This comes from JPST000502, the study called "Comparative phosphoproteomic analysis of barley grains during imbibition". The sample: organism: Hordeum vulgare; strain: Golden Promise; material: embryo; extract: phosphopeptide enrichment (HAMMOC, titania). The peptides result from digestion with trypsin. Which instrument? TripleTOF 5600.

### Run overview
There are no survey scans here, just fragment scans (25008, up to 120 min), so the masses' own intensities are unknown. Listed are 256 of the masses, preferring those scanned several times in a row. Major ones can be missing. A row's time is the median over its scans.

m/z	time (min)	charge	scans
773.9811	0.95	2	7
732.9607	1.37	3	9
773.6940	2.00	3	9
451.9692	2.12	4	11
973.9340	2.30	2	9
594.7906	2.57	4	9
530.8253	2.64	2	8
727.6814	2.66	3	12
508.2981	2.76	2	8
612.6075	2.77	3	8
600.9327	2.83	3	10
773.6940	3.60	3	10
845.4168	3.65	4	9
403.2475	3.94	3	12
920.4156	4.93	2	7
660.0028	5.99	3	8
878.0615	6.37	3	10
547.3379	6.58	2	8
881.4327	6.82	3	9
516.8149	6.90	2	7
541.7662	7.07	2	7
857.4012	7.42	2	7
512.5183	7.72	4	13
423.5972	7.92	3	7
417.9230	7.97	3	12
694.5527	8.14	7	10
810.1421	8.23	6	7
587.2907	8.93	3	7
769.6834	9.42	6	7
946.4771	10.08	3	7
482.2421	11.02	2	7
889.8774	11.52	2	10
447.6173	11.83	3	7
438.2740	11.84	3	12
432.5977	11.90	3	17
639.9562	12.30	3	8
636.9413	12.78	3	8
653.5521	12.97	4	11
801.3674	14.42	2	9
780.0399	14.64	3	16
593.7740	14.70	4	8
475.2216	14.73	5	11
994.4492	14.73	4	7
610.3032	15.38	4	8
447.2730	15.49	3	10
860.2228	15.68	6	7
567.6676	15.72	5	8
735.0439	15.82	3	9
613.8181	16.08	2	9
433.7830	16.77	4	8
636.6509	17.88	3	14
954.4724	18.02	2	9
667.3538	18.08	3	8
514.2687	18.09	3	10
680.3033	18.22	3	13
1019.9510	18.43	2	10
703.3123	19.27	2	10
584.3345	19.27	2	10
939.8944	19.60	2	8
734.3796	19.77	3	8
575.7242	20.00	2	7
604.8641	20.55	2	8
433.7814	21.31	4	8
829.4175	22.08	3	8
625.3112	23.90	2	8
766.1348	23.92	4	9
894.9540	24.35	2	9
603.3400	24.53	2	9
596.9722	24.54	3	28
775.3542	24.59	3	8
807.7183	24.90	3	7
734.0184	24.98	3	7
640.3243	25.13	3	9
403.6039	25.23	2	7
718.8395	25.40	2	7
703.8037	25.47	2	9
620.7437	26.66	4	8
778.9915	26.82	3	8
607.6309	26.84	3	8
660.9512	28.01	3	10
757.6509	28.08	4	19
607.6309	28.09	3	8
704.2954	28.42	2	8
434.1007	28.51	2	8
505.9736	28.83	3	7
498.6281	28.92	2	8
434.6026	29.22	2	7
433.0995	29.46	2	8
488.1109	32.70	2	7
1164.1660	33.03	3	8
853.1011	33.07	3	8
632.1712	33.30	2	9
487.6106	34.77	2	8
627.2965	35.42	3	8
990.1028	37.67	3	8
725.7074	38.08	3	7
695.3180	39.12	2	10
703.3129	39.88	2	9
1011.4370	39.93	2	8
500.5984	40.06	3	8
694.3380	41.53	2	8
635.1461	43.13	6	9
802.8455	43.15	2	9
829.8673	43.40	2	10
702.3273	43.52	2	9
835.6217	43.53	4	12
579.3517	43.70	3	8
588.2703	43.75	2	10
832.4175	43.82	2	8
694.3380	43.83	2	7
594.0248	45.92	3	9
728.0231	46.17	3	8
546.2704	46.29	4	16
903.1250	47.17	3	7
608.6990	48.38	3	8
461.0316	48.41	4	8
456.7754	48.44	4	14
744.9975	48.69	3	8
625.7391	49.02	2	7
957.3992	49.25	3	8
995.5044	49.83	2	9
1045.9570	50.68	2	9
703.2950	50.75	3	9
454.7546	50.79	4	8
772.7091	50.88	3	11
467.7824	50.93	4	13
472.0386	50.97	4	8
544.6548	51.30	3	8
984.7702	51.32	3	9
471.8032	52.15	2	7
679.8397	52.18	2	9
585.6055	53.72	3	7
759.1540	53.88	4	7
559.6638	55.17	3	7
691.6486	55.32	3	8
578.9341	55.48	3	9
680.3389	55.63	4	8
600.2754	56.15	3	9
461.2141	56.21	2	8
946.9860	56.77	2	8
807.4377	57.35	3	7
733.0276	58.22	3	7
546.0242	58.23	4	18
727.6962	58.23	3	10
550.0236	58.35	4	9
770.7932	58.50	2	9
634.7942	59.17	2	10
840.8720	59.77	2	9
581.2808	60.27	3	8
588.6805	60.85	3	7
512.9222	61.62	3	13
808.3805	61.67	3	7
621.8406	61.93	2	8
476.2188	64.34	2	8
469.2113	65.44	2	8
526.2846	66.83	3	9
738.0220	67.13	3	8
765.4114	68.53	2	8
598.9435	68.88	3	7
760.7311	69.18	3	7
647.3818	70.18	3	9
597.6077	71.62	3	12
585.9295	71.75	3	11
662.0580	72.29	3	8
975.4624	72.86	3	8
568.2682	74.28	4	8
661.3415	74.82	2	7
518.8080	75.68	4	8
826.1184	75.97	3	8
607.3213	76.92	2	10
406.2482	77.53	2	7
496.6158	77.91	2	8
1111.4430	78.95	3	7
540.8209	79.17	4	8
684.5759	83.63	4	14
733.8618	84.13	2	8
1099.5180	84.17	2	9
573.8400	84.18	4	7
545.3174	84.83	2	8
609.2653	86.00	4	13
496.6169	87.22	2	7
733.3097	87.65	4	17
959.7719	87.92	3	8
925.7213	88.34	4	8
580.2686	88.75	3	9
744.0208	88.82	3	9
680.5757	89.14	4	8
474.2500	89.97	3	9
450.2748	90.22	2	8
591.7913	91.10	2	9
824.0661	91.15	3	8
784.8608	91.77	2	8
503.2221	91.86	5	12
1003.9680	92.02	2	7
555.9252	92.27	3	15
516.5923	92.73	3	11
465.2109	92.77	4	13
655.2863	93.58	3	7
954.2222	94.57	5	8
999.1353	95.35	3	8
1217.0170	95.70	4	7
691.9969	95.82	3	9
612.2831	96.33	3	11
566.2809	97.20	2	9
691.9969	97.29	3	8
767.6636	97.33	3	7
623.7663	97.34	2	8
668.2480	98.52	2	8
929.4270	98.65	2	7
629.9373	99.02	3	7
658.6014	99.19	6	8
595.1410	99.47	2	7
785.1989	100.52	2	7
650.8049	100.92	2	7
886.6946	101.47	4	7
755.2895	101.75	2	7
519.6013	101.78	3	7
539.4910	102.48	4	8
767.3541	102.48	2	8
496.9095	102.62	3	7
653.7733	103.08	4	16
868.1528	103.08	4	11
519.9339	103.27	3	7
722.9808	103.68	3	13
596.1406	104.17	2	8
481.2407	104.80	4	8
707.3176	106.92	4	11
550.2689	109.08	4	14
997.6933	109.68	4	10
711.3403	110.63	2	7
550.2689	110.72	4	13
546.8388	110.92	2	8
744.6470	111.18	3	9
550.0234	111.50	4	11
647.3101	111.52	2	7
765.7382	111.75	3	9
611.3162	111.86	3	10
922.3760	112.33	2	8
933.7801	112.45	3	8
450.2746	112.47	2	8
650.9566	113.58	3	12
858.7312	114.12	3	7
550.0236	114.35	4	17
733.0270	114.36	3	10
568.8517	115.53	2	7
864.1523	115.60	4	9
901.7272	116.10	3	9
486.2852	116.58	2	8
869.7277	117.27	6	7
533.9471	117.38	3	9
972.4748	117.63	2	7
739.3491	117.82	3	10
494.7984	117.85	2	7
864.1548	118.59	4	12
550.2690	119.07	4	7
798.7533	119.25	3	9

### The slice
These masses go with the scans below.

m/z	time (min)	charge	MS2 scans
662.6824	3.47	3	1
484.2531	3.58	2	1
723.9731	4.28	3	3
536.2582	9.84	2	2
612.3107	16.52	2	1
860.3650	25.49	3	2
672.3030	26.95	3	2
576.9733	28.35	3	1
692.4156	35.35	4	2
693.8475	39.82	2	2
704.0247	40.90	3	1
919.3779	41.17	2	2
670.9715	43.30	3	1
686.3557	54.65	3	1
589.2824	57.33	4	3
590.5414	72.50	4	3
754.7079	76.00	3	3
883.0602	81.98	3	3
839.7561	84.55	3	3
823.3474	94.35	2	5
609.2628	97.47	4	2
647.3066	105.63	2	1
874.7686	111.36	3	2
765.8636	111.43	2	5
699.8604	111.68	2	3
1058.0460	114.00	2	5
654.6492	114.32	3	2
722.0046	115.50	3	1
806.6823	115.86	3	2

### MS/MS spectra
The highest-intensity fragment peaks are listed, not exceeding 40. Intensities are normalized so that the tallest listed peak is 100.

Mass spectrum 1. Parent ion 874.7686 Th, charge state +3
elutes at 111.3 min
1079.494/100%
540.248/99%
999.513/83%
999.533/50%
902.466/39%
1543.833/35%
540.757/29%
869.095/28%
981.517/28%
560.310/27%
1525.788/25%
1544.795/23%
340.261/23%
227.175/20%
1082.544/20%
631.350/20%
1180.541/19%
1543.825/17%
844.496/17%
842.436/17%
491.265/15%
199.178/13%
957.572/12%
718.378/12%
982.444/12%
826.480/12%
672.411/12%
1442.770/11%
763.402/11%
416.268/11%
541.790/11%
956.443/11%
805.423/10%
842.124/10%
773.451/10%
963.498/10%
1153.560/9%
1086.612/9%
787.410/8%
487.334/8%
Potential peptides:
- LILFGGATALEGNNATPPS[Phospho]SAGSAGIR: 85%
- LILFGGATALEGNNATPPSS[Phospho]AGSAGIR: 15%
Fragment matches for the leading candidate: 199.178 a2+, 227.175 b2+, 340.261 b3+, 416.268 y4+, 487.334 b4+, 491.265 y11-H3PO4++, 540.248 y11++, 541.790 y12-H3PO4++, 560.310 y6+, 631.350 y7+, 672.411 b7+, 718.378 y8+, 773.451 b8+, 787.410 y9-H3PO4+, 826.480 b9-H2O+, 842.124 prec-H3PO4+++, 844.496 b9+, 869.095 prec-NH3+++, 957.572 b10+, 981.517 y11-H3PO4+, 982.444 y10+, 1079.494 y11+, 1082.544 y12-H3PO4+, 1086.612 b11+, 1180.541 y12+, 1442.770 b15+, 1525.788 b16-H2O+, 1543.825 b16+

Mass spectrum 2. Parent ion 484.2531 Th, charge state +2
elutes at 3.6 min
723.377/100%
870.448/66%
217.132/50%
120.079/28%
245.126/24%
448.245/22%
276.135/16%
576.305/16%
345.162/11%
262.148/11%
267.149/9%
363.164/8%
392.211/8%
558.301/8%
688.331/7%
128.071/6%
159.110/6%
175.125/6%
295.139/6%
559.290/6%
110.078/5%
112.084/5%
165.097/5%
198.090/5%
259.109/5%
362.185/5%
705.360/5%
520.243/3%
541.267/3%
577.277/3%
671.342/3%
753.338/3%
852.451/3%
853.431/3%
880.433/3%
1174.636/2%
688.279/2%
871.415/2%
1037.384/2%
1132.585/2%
Potential peptides:
- PFFQSVSR: 99%
Fragment matches: 120.079 imm. F, 217.132 a2+, 245.126 b2+, 262.148 y2+, 362.185 y6++, 363.164 internal-FQS, 448.245 y4+, 520.243 b4+, 558.301 y5-H2O+, 559.290 y5-NH3+, 576.305 y5+, 688.331 b6-H2O+, 705.360 y6-H2O+, 723.377 y6+, 853.431 y7-NH3+, 870.448 y7+

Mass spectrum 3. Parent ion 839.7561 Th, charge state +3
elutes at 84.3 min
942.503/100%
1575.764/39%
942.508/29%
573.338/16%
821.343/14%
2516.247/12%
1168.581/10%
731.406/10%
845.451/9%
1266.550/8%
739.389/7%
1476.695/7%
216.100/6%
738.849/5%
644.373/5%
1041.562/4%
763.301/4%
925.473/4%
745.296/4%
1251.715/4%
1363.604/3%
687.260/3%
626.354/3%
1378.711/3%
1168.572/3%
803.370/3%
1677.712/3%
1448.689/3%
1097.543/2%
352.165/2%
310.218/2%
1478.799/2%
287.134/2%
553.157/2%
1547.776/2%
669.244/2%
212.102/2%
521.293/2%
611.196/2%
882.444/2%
Potential peptides:
- NTAFS[Phospho]SLVAHSAPLVPNSAPLTSR: 45%
- NTAFSS[Phospho]LVAHSAPLVPNSAPLTSR: 25%
- NTAFSSLVAHS[Phospho]APLVPNSAPLTSR: 20%
Fragment matches for the leading candidate: 212.102 internal-PN, 216.100 b2+, 287.134 b3+, 521.293 y10++, 573.338 y5+, 626.354 y12++, 644.373 y6+, 731.406 y7+, 738.849 b14++, 739.389 b15-H3PO4++, 845.451 y8+, 925.473 y9-NH3+, 942.503 y9+, 1041.562 y10+, 1097.543 b11-H3PO4+, 1168.572 b12-H3PO4+, 1251.715 y12+, 1266.550 b12+, 1363.604 b13+, 1378.711 b14-H3PO4+, 1448.689 a14+, 1476.695 b14+, 1575.764 b15+

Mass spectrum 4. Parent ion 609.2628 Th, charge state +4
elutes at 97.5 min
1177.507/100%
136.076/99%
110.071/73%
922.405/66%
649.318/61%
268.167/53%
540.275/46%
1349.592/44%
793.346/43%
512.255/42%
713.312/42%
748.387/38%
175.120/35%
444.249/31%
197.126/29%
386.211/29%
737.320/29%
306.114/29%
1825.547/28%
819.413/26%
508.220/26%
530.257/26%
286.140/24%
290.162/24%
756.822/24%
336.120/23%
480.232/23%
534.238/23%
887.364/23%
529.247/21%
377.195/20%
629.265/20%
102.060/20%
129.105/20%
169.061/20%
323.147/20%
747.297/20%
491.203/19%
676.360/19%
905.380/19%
Potential peptides:
- GQQGHAVDEYGDPVAVHGS[Phospho]M[Oxidation]GAR: 90%
Fragment matches: 110.071 imm. H, 136.076 imm. Y, 169.061 b2-NH3+, 175.120 y1+, 268.167 internal-PVA, 286.140 internal-AVD, 323.147 internal-QGH, 336.120 internal-YGD, 480.232 a5+, 491.203 y9++, 508.220 b5+, 534.238 b10-H2O++, 540.275 y11-H3PO4++, 629.265 b12++, 713.312 y7-H3PO4+, 747.297 y7-CH4SO+, 756.822 y14++, 793.346 b8+, 905.380 b9-NH3+, 922.405 b9+, 1177.507 y11+, 1349.592 y13+

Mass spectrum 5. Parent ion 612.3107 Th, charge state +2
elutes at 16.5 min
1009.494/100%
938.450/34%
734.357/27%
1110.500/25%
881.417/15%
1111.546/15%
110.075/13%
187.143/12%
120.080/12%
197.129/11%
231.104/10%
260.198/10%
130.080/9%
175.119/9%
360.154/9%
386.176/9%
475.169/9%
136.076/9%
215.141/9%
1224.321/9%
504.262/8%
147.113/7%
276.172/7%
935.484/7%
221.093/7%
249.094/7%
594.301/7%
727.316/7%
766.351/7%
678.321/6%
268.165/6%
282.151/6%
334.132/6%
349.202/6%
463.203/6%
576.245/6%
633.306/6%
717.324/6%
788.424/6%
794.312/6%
Potential peptides:
- ITAGFTEEDLK: 99%
Fragment matches: 120.080 imm. F, 147.113 y1+, 187.143 a2+, 197.129 b2-H2O+, 215.141 b2+, 260.198 y2+, 268.165 b3-H2O+, 475.169 internal-TEED, 504.262 y4+, 633.306 y5+, 717.324 y6-NH3+, 734.357 y6+, 881.417 y7+, 938.450 y8+, 1009.494 y9+

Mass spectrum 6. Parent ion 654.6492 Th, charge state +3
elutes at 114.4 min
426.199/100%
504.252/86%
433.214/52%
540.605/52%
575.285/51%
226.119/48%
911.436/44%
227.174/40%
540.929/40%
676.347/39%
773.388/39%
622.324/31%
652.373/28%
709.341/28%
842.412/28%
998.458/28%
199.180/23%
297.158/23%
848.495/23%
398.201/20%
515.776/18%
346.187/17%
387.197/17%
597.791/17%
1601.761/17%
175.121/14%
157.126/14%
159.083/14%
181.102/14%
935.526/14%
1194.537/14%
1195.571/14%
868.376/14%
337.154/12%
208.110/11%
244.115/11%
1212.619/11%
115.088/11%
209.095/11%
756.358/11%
Potential peptides:
- ILPQAEPVSSS[Phospho]PTAASGNR: 75%
- ILPQAEPVS[Phospho]SSPTAASGNR: 10%
- ILPQAEPVSS[Phospho]SPTAASGNR: 10%
Fragment matches for the leading candidate: 175.121 y1+, 199.180 a2+, 208.110 y4-H2O++, 226.119 internal-PQ, 227.174 b2+, 244.115 y5-NH3++, 297.158 internal-PQA, 346.187 y3+, 387.197 y8++, 426.199 internal-PQAE, 433.214 y4+, 504.252 y5+, 575.285 y6+, 652.373 b6+, 676.347 y7+, 756.358 y8-NH3+, 773.388 y8+, 842.412 y9-H3PO4+, 848.495 b8+, 868.376 y17++, 935.526 b9+, 1212.619 y13-H3PO4+

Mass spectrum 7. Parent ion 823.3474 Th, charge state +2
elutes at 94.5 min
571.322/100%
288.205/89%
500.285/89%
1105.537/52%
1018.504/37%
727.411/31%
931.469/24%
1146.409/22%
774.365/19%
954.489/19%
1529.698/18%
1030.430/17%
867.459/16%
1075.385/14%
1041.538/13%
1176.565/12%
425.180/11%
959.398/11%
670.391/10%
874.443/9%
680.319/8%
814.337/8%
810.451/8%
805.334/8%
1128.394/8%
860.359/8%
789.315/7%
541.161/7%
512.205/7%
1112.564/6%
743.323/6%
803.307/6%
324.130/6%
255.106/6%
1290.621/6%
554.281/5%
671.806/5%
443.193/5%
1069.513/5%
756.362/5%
Potential peptides:
- TSS[Phospho]NASSGM[Oxidation]GVAPDIR: 55%
- T[Phospho]SSNASSGM[Oxidation]GVAPDIR: 20%
- TS[Phospho]SNASSGM[Oxidation]GVAPDIR: 20%
Fragment matches for the leading candidate: 288.205 y2+, 443.193 b5-H3PO4+, 500.285 y4+, 541.161 b5+, 571.322 y5+, 670.391 y6+, 680.319 y14-H3PO4++, 727.411 y7+, 774.365 prec-H3PO4++, 810.451 y8-CH4SO+, 814.337 prec-H2O++, 874.443 y8+, 931.469 y9+, 1018.504 y10+, 1041.538 y11-CH4SO+, 1075.385 b11+, 1105.537 y11+, 1128.394 b12-H2O+, 1146.409 b12+, 1176.565 y12+, 1290.621 y13+

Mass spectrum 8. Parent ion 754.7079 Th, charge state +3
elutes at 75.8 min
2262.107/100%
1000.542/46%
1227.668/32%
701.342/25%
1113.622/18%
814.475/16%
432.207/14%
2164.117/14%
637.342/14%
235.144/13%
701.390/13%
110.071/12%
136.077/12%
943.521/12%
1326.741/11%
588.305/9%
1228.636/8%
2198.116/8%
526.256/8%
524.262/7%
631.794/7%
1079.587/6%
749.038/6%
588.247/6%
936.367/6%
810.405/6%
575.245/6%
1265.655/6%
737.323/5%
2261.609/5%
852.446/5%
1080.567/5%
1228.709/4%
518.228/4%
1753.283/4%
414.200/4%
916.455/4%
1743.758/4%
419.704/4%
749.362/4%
Potential peptides:
- TM[Oxidation]RNS[Phospho]LHVNLGEILRPGGTT: 65%
- T[Phospho]M[Oxidation]RNSLHVNLGEILRPGGTT: 35%
Fragment matches for the leading candidate: 110.071 imm. H, 414.200 y5-H2O+, 419.704 b7-H3PO4++, 432.207 y5+, 518.228 b8++, 526.256 b9-H3PO4++, 575.245 b9++, 588.247 b5-H3PO4+, 588.305 y6+, 631.794 b10++, 701.342 b6-H3PO4+, 701.390 y7+, 749.038 prec-NH3+++, 814.475 y8+, 936.367 b7+, 943.521 y9+, 1000.542 y10+, 1113.622 y11+, 1227.668 y12+, 1326.741 y13+, 2262.107 prec+

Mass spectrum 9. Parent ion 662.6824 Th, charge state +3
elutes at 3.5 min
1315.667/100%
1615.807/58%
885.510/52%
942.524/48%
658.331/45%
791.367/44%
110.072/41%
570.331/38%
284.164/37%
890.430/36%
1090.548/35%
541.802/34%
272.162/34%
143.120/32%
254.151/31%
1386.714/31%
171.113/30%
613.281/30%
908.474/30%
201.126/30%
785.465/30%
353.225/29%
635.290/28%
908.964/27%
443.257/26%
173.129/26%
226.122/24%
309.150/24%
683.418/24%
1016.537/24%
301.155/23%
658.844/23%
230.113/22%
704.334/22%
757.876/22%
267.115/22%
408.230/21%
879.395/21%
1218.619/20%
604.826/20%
Potential peptides:
- AVTVTQAPGATVVSYQEHK: 99%
Fragment matches: 110.072 imm. H, 143.120 a2+, 171.113 b2+, 230.113 internal-TQ, 254.151 b3-H2O+, 272.162 b3+, 353.225 b4-H2O+, 658.331 y12++, 704.334 y5+, 757.876 y14++, 791.367 y6+, 890.430 y7+, 908.474 y17++, 1090.548 y9+, 1218.619 y11+, 1315.667 y12+, 1386.714 y13+, 1615.807 y15+

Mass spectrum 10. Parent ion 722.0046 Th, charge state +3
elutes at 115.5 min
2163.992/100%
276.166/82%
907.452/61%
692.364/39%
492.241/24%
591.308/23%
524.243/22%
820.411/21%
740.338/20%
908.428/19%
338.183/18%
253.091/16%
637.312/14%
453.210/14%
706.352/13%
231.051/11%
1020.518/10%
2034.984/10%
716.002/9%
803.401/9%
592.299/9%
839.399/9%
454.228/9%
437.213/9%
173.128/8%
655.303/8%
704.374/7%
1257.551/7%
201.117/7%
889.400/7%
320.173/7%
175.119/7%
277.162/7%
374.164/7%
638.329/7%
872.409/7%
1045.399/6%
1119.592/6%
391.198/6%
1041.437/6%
Potential peptides:
- SLHDALC[Glutathione]VLSQTVTDTR: 85%
Fragment matches: 173.128 a2+, 175.119 y1+, 253.091 internal-HD, 276.166 y2+, 320.173 b3-H2O+, 338.183 b3+, 374.164 y3-NH3+, 391.198 y3+, 437.213 internal-LHDA, 453.210 b4+, 454.228 y8++, 492.241 y4+, 524.243 b5+, 591.308 y5+, 655.303 y15+++, 692.364 y6+, 716.002 prec-H2O+++, 803.401 y7-NH3+, 820.411 y7+, 907.452 y8+, 1020.518 y9+, 1045.399 b7+, 1119.592 y10+, 1257.551 b9+, 2163.992 prec+

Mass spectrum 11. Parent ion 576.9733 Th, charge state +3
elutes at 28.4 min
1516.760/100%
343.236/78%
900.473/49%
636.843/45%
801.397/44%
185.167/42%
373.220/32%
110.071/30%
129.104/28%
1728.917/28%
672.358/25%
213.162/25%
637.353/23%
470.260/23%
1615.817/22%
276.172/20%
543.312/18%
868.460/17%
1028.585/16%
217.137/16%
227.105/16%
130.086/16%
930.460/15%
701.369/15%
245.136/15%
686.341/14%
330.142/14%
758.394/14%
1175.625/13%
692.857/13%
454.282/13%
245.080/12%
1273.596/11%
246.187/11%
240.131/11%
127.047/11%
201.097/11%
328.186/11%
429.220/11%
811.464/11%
Potential peptides:
- LVDEPFKVEEAEPVK: 99%
Fragment matches: 130.086 y1-NH3+, 185.167 a2+, 213.162 b2+, 276.172 internal-FK, 328.186 b3+, 343.236 y3+, 543.312 y5+, 636.843 y11++, 672.358 y6+, 692.857 y12-NH3++, 701.369 y12++, 801.397 y7+, 900.473 y8+, 1175.625 y10+, 1516.760 y13+, 1615.817 y14+, 1728.917 prec+

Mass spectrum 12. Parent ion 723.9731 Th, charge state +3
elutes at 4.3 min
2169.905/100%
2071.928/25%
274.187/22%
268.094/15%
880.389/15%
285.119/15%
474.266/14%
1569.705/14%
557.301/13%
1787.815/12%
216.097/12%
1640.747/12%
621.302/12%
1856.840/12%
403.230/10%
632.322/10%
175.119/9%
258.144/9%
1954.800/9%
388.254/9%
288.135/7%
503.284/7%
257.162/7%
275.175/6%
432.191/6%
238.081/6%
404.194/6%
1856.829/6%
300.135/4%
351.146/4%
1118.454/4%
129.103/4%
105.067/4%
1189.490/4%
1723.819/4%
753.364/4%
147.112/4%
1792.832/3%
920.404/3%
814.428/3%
Potential peptides:
- YSEYDPKQGC[Carbamidomethyl]FIC[Glutathione]VR: 30%
- KGSGEGSSTM[Oxidation]HSQEETGAMSR: 5%
Fragment matches for the leading candidate: 175.119 y1+, 257.162 y2-NH3+, 274.187 y2+, 2169.905 prec+

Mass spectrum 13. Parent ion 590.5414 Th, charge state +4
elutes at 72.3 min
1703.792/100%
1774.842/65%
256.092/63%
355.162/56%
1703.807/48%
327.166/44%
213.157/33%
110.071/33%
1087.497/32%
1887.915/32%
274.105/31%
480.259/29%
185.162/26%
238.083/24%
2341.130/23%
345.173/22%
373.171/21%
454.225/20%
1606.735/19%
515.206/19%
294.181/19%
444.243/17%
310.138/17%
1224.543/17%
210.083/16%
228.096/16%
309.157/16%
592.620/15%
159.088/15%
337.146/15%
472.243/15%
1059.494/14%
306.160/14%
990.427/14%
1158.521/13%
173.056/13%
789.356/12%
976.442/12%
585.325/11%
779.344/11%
Potential peptides: unassigned

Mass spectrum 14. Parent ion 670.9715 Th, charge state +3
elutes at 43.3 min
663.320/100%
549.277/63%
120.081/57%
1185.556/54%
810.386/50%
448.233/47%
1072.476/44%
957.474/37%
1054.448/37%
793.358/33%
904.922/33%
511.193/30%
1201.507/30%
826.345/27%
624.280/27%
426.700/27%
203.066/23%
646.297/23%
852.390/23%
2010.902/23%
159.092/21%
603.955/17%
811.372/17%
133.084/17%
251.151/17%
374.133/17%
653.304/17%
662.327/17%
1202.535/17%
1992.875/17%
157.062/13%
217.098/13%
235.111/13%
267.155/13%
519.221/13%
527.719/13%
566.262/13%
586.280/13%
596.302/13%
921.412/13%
Potential peptides:
- DSPM[Oxidation]EHILDFFNTWSR: 99%
Fragment matches: 120.081 imm. F, 159.092 imm. W, 203.066 b2+, 251.151 internal-HI, 448.233 y3+, 511.193 internal-PM[Oxidation]EH, 527.719 b9++, 549.277 y4+, 624.280 internal-PM[Oxidation]EHI, 646.297 y5-NH3+, 663.320 y5+, 793.358 y6-NH3+, 810.386 y6+, 826.345 b7+, 904.922 y14++, 921.412 b8-H2O+, 957.474 y7+, 1054.448 b9+, 1072.476 y8+, 1185.556 y9+, 1201.507 b10+, 2010.902 prec+

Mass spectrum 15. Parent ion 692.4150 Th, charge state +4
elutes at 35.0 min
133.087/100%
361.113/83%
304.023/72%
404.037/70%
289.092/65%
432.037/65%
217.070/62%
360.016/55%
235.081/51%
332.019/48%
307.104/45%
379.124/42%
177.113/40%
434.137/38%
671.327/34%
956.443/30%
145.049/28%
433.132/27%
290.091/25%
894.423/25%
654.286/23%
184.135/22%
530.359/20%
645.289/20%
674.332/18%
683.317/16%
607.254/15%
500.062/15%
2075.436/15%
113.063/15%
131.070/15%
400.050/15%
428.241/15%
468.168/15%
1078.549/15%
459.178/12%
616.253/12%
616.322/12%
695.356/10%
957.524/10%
Potential peptides: unassigned

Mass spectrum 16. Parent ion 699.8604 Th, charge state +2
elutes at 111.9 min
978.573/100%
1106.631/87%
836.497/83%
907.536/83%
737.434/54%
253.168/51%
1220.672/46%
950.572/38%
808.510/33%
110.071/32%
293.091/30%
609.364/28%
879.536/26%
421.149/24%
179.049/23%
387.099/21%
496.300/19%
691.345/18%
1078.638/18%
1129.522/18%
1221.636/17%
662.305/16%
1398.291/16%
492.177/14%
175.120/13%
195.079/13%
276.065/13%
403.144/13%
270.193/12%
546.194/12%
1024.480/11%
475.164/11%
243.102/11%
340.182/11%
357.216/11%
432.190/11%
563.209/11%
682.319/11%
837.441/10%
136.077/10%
Potential peptides:
- LRPEIQVAAQNC[Carbamidomethyl]: 99%
Fragment matches: 179.049 y1+, 253.168 b2-NH3+, 270.193 b2+, 276.065 y2-NH3+, 293.091 y2+, 421.149 y3+, 475.164 y4-NH3+, 546.194 y5-NH3+, 609.364 b5+, 691.345 prec-NH3++, 737.434 b6+, 836.497 b7+, 879.536 a8+, 907.536 b8+, 950.572 a9+, 978.573 b9+, 1078.638 a10+, 1106.631 b10+, 1129.522 y10+, 1220.672 b11+

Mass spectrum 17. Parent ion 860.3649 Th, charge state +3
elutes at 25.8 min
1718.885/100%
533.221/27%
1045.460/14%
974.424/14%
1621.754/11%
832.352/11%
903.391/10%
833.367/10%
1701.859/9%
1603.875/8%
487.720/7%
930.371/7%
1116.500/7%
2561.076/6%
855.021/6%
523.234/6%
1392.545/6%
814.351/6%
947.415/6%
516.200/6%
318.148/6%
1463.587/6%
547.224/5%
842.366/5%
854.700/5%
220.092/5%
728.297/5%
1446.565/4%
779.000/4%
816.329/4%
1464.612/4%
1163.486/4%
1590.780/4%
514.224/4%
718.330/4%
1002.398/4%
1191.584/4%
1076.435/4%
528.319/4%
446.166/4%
Potential peptides:
- M[Oxidation]GLGEAADAAAAAADNSENDGKPSENS: 99%
Fragment matches: 220.092 y2+, 318.148 b3+, 516.200 y5-NH3+, 533.221 y5+, 718.330 y7+, 814.351 b9-H2O+, 816.329 y8-NH3+, 832.352 b9+, 833.367 y8+, 854.700 prec-NH3+++, 903.391 b10+, 930.371 y9-NH3+, 947.415 y9+, 974.424 b11+, 1045.460 b12+, 1076.435 y10+, 1116.500 b13+, 1163.486 y11+, 1392.545 y13+, 1446.565 y14-NH3+, 1463.587 y14+

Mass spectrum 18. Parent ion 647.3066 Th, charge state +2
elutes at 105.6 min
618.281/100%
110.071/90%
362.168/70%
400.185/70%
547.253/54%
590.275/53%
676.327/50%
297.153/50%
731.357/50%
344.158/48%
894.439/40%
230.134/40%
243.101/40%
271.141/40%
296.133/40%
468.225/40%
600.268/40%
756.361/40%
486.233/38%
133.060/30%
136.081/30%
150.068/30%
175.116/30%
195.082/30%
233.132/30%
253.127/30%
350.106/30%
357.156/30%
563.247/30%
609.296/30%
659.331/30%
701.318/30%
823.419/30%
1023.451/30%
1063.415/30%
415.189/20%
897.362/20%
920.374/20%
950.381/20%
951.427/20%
Potential peptides:
- GNVEYIAGGATQN: 99%
Fragment matches: 133.060 y1+, 253.127 b3-H2O+, 271.141 b3+, 344.158 y3-H2O+, 362.168 y3+, 400.185 b4+, 415.189 y4-H2O+, 547.253 y6+, 563.247 b5+, 600.268 y7-H2O+, 618.281 y7+, 676.327 b6+, 731.357 y8+, 894.439 y9+

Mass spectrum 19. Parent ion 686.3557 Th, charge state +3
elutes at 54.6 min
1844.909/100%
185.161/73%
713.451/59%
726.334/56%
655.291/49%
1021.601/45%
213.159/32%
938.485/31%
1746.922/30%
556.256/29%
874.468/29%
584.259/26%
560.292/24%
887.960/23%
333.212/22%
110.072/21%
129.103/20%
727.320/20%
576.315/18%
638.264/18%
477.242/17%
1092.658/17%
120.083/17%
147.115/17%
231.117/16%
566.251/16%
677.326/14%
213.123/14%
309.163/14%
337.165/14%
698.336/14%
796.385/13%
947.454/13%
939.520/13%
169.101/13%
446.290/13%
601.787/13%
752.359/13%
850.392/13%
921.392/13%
Potential peptides:
- LVAGFNGHAAPAS[Phospho]APAVLSVK: 90%
Fragment matches: 110.072 imm. H, 120.083 imm. F, 129.103 y1-H2O+, 147.115 y1+, 185.161 a2+, 213.159 b2+, 333.212 y3+, 446.290 y4+, 560.292 y11++, 713.451 y7+, 938.485 b10+, 947.454 b20-NH3++, 1021.601 y11-H3PO4+, 1092.658 y12-H3PO4+, 1746.922 y19-H3PO4+, 1844.909 y19+

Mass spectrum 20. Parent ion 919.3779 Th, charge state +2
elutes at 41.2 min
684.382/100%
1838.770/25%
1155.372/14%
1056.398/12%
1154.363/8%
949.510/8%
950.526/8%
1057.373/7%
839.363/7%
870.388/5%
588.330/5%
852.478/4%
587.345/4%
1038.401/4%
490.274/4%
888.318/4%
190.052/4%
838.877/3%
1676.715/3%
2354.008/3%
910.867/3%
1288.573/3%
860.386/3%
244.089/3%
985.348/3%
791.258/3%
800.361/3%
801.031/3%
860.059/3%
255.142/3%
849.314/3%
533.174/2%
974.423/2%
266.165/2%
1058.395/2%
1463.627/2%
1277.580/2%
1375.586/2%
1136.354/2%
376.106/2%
Potential peptides:
- [Acetyl]-M[Oxidation]EGSSGDS[Phospho]PPAPPPAFR: 98%
Fragment matches: 190.052 b1+, 490.274 y4+, 684.382 y6+, 791.258 b8-H3PO4+, 852.478 y8+, 870.388 prec-H3PO4++, 888.318 b9-H3PO4+, 910.867 prec-NH3++, 949.510 y9+, 985.348 b10-H3PO4+, 1056.398 b11-H3PO4+, 1136.354 b11-H2O+, 1154.363 b11+, 1288.573 y12+, 1375.586 y13+

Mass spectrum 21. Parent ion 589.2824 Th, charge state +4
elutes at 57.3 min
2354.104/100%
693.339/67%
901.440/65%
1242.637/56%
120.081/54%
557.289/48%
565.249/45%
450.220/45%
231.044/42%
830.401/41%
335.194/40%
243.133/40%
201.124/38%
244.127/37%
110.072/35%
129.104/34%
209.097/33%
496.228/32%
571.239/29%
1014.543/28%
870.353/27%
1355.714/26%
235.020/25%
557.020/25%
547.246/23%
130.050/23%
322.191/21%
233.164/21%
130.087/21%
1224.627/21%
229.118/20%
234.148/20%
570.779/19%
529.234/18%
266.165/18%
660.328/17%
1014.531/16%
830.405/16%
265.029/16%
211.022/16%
Potential peptides:
- KDSLC[Glutathione]FIEVIAHKDDTSK: 75%
Fragment matches: 110.072 imm. H, 120.081 imm. F, 129.104 y1-H2O+, 130.087 y1-NH3+, 201.124 internal-SL, 229.118 internal-EV, 234.148 y2+, 243.133 internal-IE, 244.127 b2+, 335.194 y3+, 450.220 y4+, 547.246 y5-H2O+, 557.289 y10++, 565.249 y5+, 693.339 y6+, 830.401 y7+, 901.440 y8+, 1014.531 y9+, 1224.627 y11-H2O+, 1242.637 y11+, 1355.714 y12+, 2354.104 prec+

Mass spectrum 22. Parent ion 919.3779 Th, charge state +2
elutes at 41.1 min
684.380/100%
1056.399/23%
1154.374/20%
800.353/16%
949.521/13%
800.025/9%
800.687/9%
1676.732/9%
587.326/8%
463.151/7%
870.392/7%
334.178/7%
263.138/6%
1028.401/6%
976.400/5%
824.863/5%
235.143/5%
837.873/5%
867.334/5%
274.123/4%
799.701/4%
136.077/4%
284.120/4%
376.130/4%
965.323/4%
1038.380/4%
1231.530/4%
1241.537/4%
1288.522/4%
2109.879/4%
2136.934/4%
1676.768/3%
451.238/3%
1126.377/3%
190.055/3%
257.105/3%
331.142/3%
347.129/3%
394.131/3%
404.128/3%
Same precursor as scan 20 and at about the same time. The peaks in common include that scan's b1+, b11+, y6+ and y9+.
Potential peptides:
- [Acetyl]-M[Oxidation]EGSSGDS[Phospho]PPAPPPAFR: 85%
Fragment matches: 190.055 b1+, 463.151 b4+, 587.326 y5+, 684.380 y6+, 824.863 y16++, 870.392 prec-H3PO4++, 949.521 y9+, 1056.399 b11-H3PO4+, 1126.377 a11+, 1154.374 b11+, 1231.530 y11+

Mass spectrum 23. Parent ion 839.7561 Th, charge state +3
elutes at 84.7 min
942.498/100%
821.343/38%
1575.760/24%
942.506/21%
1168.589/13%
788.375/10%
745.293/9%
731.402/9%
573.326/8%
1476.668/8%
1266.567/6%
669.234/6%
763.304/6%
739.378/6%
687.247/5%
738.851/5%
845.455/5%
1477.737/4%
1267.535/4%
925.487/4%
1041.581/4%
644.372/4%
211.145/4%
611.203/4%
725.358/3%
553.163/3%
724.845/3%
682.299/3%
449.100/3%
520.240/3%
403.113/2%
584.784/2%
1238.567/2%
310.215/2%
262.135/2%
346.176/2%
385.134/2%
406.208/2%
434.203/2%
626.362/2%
Potential peptides:
- NTAFS[Phospho]SLVAHSAPLVPNSAPLTSR: 35%
- NTAFSSLVAHS[Phospho]APLVPNSAPLTSR: 25%
- NTAFSS[Phospho]LVAHSAPLVPNSAPLTSR: 25%
Fragment matches for the leading candidate: 211.145 internal-PL, 346.176 y3-NH3+, 406.208 a4+, 434.203 b4+, 573.326 y5+, 584.784 b12-H3PO4++, 626.362 y12++, 644.372 y6+, 682.299 b13++, 731.402 y7+, 738.851 b14++, 788.375 b15++, 845.455 y8+, 925.487 y9-NH3+, 942.498 y9+, 1041.581 y10+, 1168.589 b12-H3PO4+, 1266.567 b12+, 1476.668 b14+, 1575.760 b15+

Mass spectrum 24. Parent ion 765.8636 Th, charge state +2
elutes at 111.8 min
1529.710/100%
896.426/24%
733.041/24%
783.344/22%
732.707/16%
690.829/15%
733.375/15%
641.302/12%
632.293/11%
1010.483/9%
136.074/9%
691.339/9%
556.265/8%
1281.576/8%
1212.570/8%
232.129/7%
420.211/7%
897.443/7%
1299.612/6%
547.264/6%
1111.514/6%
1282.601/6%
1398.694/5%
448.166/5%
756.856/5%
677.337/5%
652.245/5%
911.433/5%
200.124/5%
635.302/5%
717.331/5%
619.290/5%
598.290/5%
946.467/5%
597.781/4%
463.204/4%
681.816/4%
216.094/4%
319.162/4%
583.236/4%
Potential peptides:
- HM[Oxidation]GPGSSIINTTSVN: 65%
- HMGP[Oxidation]GSSIINTTSVN: 30%
Fragment matches for the leading candidate: 232.129 y2+, 319.162 y3+, 420.211 y4+, 547.264 b11-H2O++, 556.265 b11++, 583.236 b6+, 597.781 b12-H2O++, 635.302 y6+, 641.302 b13-H2O++, 652.245 b7-H2O+, 690.829 b14-H2O++, 756.856 prec-H2O++, 783.344 b8+, 896.426 b9+, 1010.483 b10+, 1111.514 b11+, 1212.570 b12+, 1281.576 b13-H2O+, 1299.612 b13+, 1398.694 b14+

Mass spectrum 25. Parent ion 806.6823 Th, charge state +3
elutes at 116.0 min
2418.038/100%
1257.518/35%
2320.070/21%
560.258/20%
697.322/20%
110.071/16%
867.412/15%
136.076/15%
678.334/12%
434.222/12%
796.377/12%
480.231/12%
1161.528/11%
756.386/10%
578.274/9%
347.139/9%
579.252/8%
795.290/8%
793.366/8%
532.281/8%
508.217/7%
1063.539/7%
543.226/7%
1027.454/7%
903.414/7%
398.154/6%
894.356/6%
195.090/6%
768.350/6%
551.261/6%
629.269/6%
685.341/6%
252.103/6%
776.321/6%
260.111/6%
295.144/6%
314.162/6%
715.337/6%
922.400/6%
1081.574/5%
Compared with scan 4, this peptide measures about 16.00 Da lighter. The peaks in common include scan 4's b5+, b9+ and b12++. Shifted by that mass: that scan's y11+ to 1161.528.
Potential peptides:
- GQQGHAVDEYGDPVAVHGS[Phospho]MGAR: 99%
Fragment matches: 110.071 imm. H, 136.076 imm. Y, 195.090 internal-GH, 398.154 y7++, 434.222 y4+, 480.231 a5+, 508.217 b5+, 532.281 y11-H3PO4++, 543.226 b10++, 560.258 y6-H3PO4+, 629.269 b12++, 678.334 b7+, 697.322 y7-H3PO4+, 776.321 b8-NH3+, 793.366 b8+, 795.290 y7+, 796.377 y8-H3PO4+, 867.412 y9-H3PO4+, 894.356 y8+, 922.400 b9+, 1063.539 y11-H3PO4+, 1161.528 y11+, 1257.518 b12+, 2418.038 prec+

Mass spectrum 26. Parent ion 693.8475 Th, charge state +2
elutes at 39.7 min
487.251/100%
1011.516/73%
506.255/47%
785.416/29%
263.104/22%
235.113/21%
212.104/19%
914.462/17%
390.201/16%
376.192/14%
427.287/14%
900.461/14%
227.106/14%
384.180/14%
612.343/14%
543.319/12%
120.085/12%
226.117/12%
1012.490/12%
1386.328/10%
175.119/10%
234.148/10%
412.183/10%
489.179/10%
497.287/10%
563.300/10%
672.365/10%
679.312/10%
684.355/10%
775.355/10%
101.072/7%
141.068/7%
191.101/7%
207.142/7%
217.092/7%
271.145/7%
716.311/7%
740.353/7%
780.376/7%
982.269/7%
Potential peptides:
- FDLPEGGAIPNEK: 99%
Fragment matches: 212.104 internal-PN, 227.106 internal-PE, 263.104 b2+, 376.192 b3+, 390.201 y3+, 412.183 internal-PEGGA, 487.251 y4+, 506.255 y10++, 716.311 b7+, 785.416 y8+, 900.461 b9+, 914.462 y9+, 1011.516 y10+

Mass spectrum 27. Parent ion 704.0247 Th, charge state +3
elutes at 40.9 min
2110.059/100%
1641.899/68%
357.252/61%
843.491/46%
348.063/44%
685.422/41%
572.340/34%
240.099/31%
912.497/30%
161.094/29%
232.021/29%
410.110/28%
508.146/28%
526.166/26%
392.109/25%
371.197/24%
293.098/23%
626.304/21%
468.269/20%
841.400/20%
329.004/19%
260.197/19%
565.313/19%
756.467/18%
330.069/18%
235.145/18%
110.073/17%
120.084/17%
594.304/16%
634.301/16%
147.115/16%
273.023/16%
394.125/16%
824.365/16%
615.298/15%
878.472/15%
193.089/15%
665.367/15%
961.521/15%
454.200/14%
Potential peptides:
- TSS[Phospho]LGGSRPSSGLSALSQPLK: 35%
- TS[Phospho]SLGGSRPSSGLSALSQPLK: 15%
- T[Phospho]SSLGGSRPSSGLSALSQPLK: 15%
- TSSLGGSRPSS[Phospho]GLSALSQPLK: 10%
Fragment matches for the leading candidate: 147.115 y1+, 161.094 a2+, 260.197 y2+, 357.252 y3+, 371.197 b4-H3PO4+, 572.340 y5+, 685.422 y6+, 756.467 y7+, 843.491 y8+, 912.497 y19-H3PO4++, 1641.899 y17+, 2110.059 prec+

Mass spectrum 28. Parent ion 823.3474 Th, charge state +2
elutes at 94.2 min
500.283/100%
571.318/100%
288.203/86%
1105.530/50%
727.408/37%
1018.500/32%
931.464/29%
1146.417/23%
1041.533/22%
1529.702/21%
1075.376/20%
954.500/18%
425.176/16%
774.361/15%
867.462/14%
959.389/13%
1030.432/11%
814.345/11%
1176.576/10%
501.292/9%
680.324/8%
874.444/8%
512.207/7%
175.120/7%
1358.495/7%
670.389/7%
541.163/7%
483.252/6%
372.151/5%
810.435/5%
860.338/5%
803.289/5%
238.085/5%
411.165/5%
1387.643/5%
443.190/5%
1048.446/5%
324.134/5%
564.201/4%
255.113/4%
Potential peptides:
- TSS[Phospho]NASSGM[Oxidation]GVAPDIR: 55%
- TS[Phospho]SNASSGM[Oxidation]GVAPDIR: 25%
- T[Phospho]SSNASSGM[Oxidation]GVAPDIR: 20%
Fragment matches for the leading candidate: 175.120 y1+, 288.203 y2+, 372.151 b4-H3PO4+, 443.190 b5-H3PO4+, 483.252 y4-NH3+, 500.283 y4+, 541.163 b5+, 571.318 y5+, 670.389 y6+, 680.324 y14-H3PO4++, 727.408 y7+, 774.361 prec-H3PO4++, 814.345 prec-H2O++, 867.462 y9-CH4SO+, 874.444 y8+, 931.464 y9+, 954.500 y10-CH4SO+, 1018.500 y10+, 1041.533 y11-CH4SO+, 1048.446 b12-H3PO4+, 1075.376 b11+, 1105.530 y11+, 1146.417 b12+, 1176.576 y12+, 1358.495 b14+

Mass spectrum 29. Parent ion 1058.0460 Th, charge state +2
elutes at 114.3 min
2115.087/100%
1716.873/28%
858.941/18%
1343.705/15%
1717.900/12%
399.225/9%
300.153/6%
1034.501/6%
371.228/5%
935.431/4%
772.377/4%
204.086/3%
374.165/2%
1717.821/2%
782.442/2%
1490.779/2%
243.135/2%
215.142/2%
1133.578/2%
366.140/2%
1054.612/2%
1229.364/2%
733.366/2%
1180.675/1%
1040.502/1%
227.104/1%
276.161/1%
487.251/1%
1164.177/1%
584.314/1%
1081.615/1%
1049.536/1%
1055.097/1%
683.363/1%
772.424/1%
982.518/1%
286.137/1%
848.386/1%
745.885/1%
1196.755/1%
Potential peptides:
- IEGVPEFPLVVSDSAEGIEK: 99%
Fragment matches: 215.142 a2+, 227.104 internal-PE, 243.135 b2+, 276.161 y2+, 300.153 b3+, 371.228 y3-H2O+, 399.225 b4+, 733.366 y7+, 745.885 y14++, 772.377 b7+, 848.386 y8+, 858.941 y16++, 935.431 y9+, 982.518 b9+, 1034.501 y10+, 1049.536 prec-NH3++, 1133.578 y11+, 1180.675 b11+, 1343.705 y13+, 1490.779 y14+, 1716.873 y16+, 2115.087 prec+

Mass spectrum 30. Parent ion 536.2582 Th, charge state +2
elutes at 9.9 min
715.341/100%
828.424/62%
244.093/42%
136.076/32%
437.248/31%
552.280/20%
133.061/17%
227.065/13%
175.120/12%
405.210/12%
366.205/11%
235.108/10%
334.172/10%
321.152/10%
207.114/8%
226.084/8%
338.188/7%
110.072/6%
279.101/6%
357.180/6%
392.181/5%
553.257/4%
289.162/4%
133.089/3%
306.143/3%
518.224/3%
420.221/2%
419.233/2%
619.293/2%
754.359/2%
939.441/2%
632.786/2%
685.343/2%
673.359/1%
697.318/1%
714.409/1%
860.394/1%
Potential peptides:
- DQIYDVYR: 99%
Fragment matches: 136.076 imm. Y, 175.120 y1+, 226.084 b2-H2O+, 227.065 b2-NH3+, 244.093 b2+, 321.152 y2-NH3+, 338.188 y2+, 357.180 b3+, 392.181 internal-IYD, 420.221 y3-NH3+, 437.248 y3+, 552.280 y4+, 697.318 y5-H2O+, 715.341 y5+, 828.424 y6+, 939.441 y7-NH3+

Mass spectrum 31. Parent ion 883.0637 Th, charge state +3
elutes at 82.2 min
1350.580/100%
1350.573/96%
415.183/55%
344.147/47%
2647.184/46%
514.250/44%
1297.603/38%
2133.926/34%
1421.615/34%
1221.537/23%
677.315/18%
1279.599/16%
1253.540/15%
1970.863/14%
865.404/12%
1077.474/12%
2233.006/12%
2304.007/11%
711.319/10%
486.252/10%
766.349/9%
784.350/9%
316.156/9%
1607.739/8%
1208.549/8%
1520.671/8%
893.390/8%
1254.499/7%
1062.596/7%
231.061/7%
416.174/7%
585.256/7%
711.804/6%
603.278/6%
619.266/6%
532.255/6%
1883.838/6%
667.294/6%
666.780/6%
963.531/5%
Potential peptides:
- DDLAVYSEFSVAPPSTC[Glutathione]TNVAR: 80%
Fragment matches: 231.061 b2+, 316.156 a3+, 344.147 b3+, 415.183 b4+, 514.250 b5+, 666.780 y10-H2O++, 677.315 b6+, 711.319 y11++, 893.390 b8+, 1208.549 b11-H2O+, 1253.540 y9+, 1279.599 b12-H2O+, 1297.603 b12+, 1350.580 y10+, 1421.615 y11+, 1520.671 y12+, 1607.739 y13+, 1883.838 y15+, 1970.863 y16+, 2133.926 y17+, 2233.006 y18+, 2304.007 y19+, 2647.184 prec+

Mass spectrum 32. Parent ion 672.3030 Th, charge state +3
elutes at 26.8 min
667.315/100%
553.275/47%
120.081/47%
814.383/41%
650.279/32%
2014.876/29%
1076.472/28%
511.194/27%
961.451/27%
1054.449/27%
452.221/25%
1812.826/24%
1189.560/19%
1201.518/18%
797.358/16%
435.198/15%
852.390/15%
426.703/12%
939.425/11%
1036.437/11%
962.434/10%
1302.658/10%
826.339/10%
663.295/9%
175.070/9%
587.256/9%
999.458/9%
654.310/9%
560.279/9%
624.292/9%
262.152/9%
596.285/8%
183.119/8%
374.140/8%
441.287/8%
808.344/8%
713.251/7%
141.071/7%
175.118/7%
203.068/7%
Relative to scan 14, the neutral mass is about 3.99 Da heavier. The peaks in common include that scan's b2+, b7+, b9+ and b10+. Shifted by that mass: scan 14's y3+ to 452.221, y4+ to 553.275, y5+ to 667.315, y6+ to 814.383, y7+ to 961.451.
Potential peptides:
- DSPM[Oxidation]EHILDFFNTW[Trp->Kynurenin]SR: 85%
Fragment matches: 120.081 imm. F, 175.070 a2+, 175.118 y1+, 203.068 b2+, 262.152 y2+, 374.140 internal-PM[Oxidation]E, 435.198 y3-NH3+, 452.221 y3+, 511.194 internal-PM[Oxidation]EH, 553.275 y4+, 650.279 y5-NH3+, 667.315 y5+, 713.251 b6+, 797.358 y6-NH3+, 808.344 b7-H2O+, 814.383 y6+, 826.339 b7+, 939.425 b8+, 961.451 y7+, 1036.437 b9-H2O+, 1054.449 b9+, 1076.472 y8+, 1189.560 y9+, 1201.518 b10+, 1302.658 y10+, 1812.826 y14+

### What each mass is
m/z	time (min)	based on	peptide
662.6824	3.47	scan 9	AVTVTQAPGATVVSYQEHK
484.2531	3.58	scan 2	PFFQSVSR
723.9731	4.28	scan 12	YSEYDPKQGC[Carbamidomethyl]FIC[Glutathione]VR (only a guess)
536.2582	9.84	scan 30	DQIYDVYR
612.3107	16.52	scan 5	ITAGFTEEDLK
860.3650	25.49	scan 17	M[Oxidation]GLGEAADAAAAAADNSENDGKPSENS
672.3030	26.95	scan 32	DSPM[Oxidation]EHILDFFNTW[Trp->Kynurenin]SR
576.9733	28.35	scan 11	LVDEPFKVEEAEPVK
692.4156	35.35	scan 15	no label
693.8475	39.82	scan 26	FDLPEGGAIPNEK
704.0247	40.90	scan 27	TSS[Phospho]LGGSRPSSGLSALSQPLK (only a guess)
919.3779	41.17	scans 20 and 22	[Acetyl]-M[Oxidation]EGSSGDS[Phospho]PPAPPPAFR
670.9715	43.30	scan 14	DSPM[Oxidation]EHILDFFNTWSR
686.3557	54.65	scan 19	LVAGFNGHAAPAS[Phospho]APAVLSVK
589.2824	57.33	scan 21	KDSLC[Glutathione]FIEVIAHKDDTSK (uncertain)
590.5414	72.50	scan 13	no label
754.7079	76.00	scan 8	TM[Oxidation]RNS[Phospho]LHVNLGEILRPGGTT (site uncertain)
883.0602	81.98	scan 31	DDLAVYSEFSVAPPSTC[Glutathione]TNVAR (uncertain)
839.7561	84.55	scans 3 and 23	NTAFS[Phospho]SLVAHSAPLVPNSAPLTSR (site uncertain)
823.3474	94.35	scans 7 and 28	TSS[Phospho]NASSGM[Oxidation]GVAPDIR (site uncertain)
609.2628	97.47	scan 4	GQQGHAVDEYGDPVAVHGS[Phospho]M[Oxidation]GAR
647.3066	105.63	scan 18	GNVEYIAGGATQN
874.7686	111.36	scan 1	LILFGGATALEGNNATPPS[Phospho]SAGSAGIR (site uncertain)
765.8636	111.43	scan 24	HM[Oxidation]GPGSSIINTTSVN (site uncertain)
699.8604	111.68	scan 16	LRPEIQVAAQNC[Carbamidomethyl]
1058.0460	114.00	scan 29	IEGVPEFPLVVSDSAEGIEK
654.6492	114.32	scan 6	ILPQAEPVSSS[Phospho]PTAASGNR (site uncertain)
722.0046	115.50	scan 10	SLHDALC[Glutathione]VLSQTVTDTR
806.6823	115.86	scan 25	GQQGHAVDEYGDPVAVHGS[Phospho]MGAR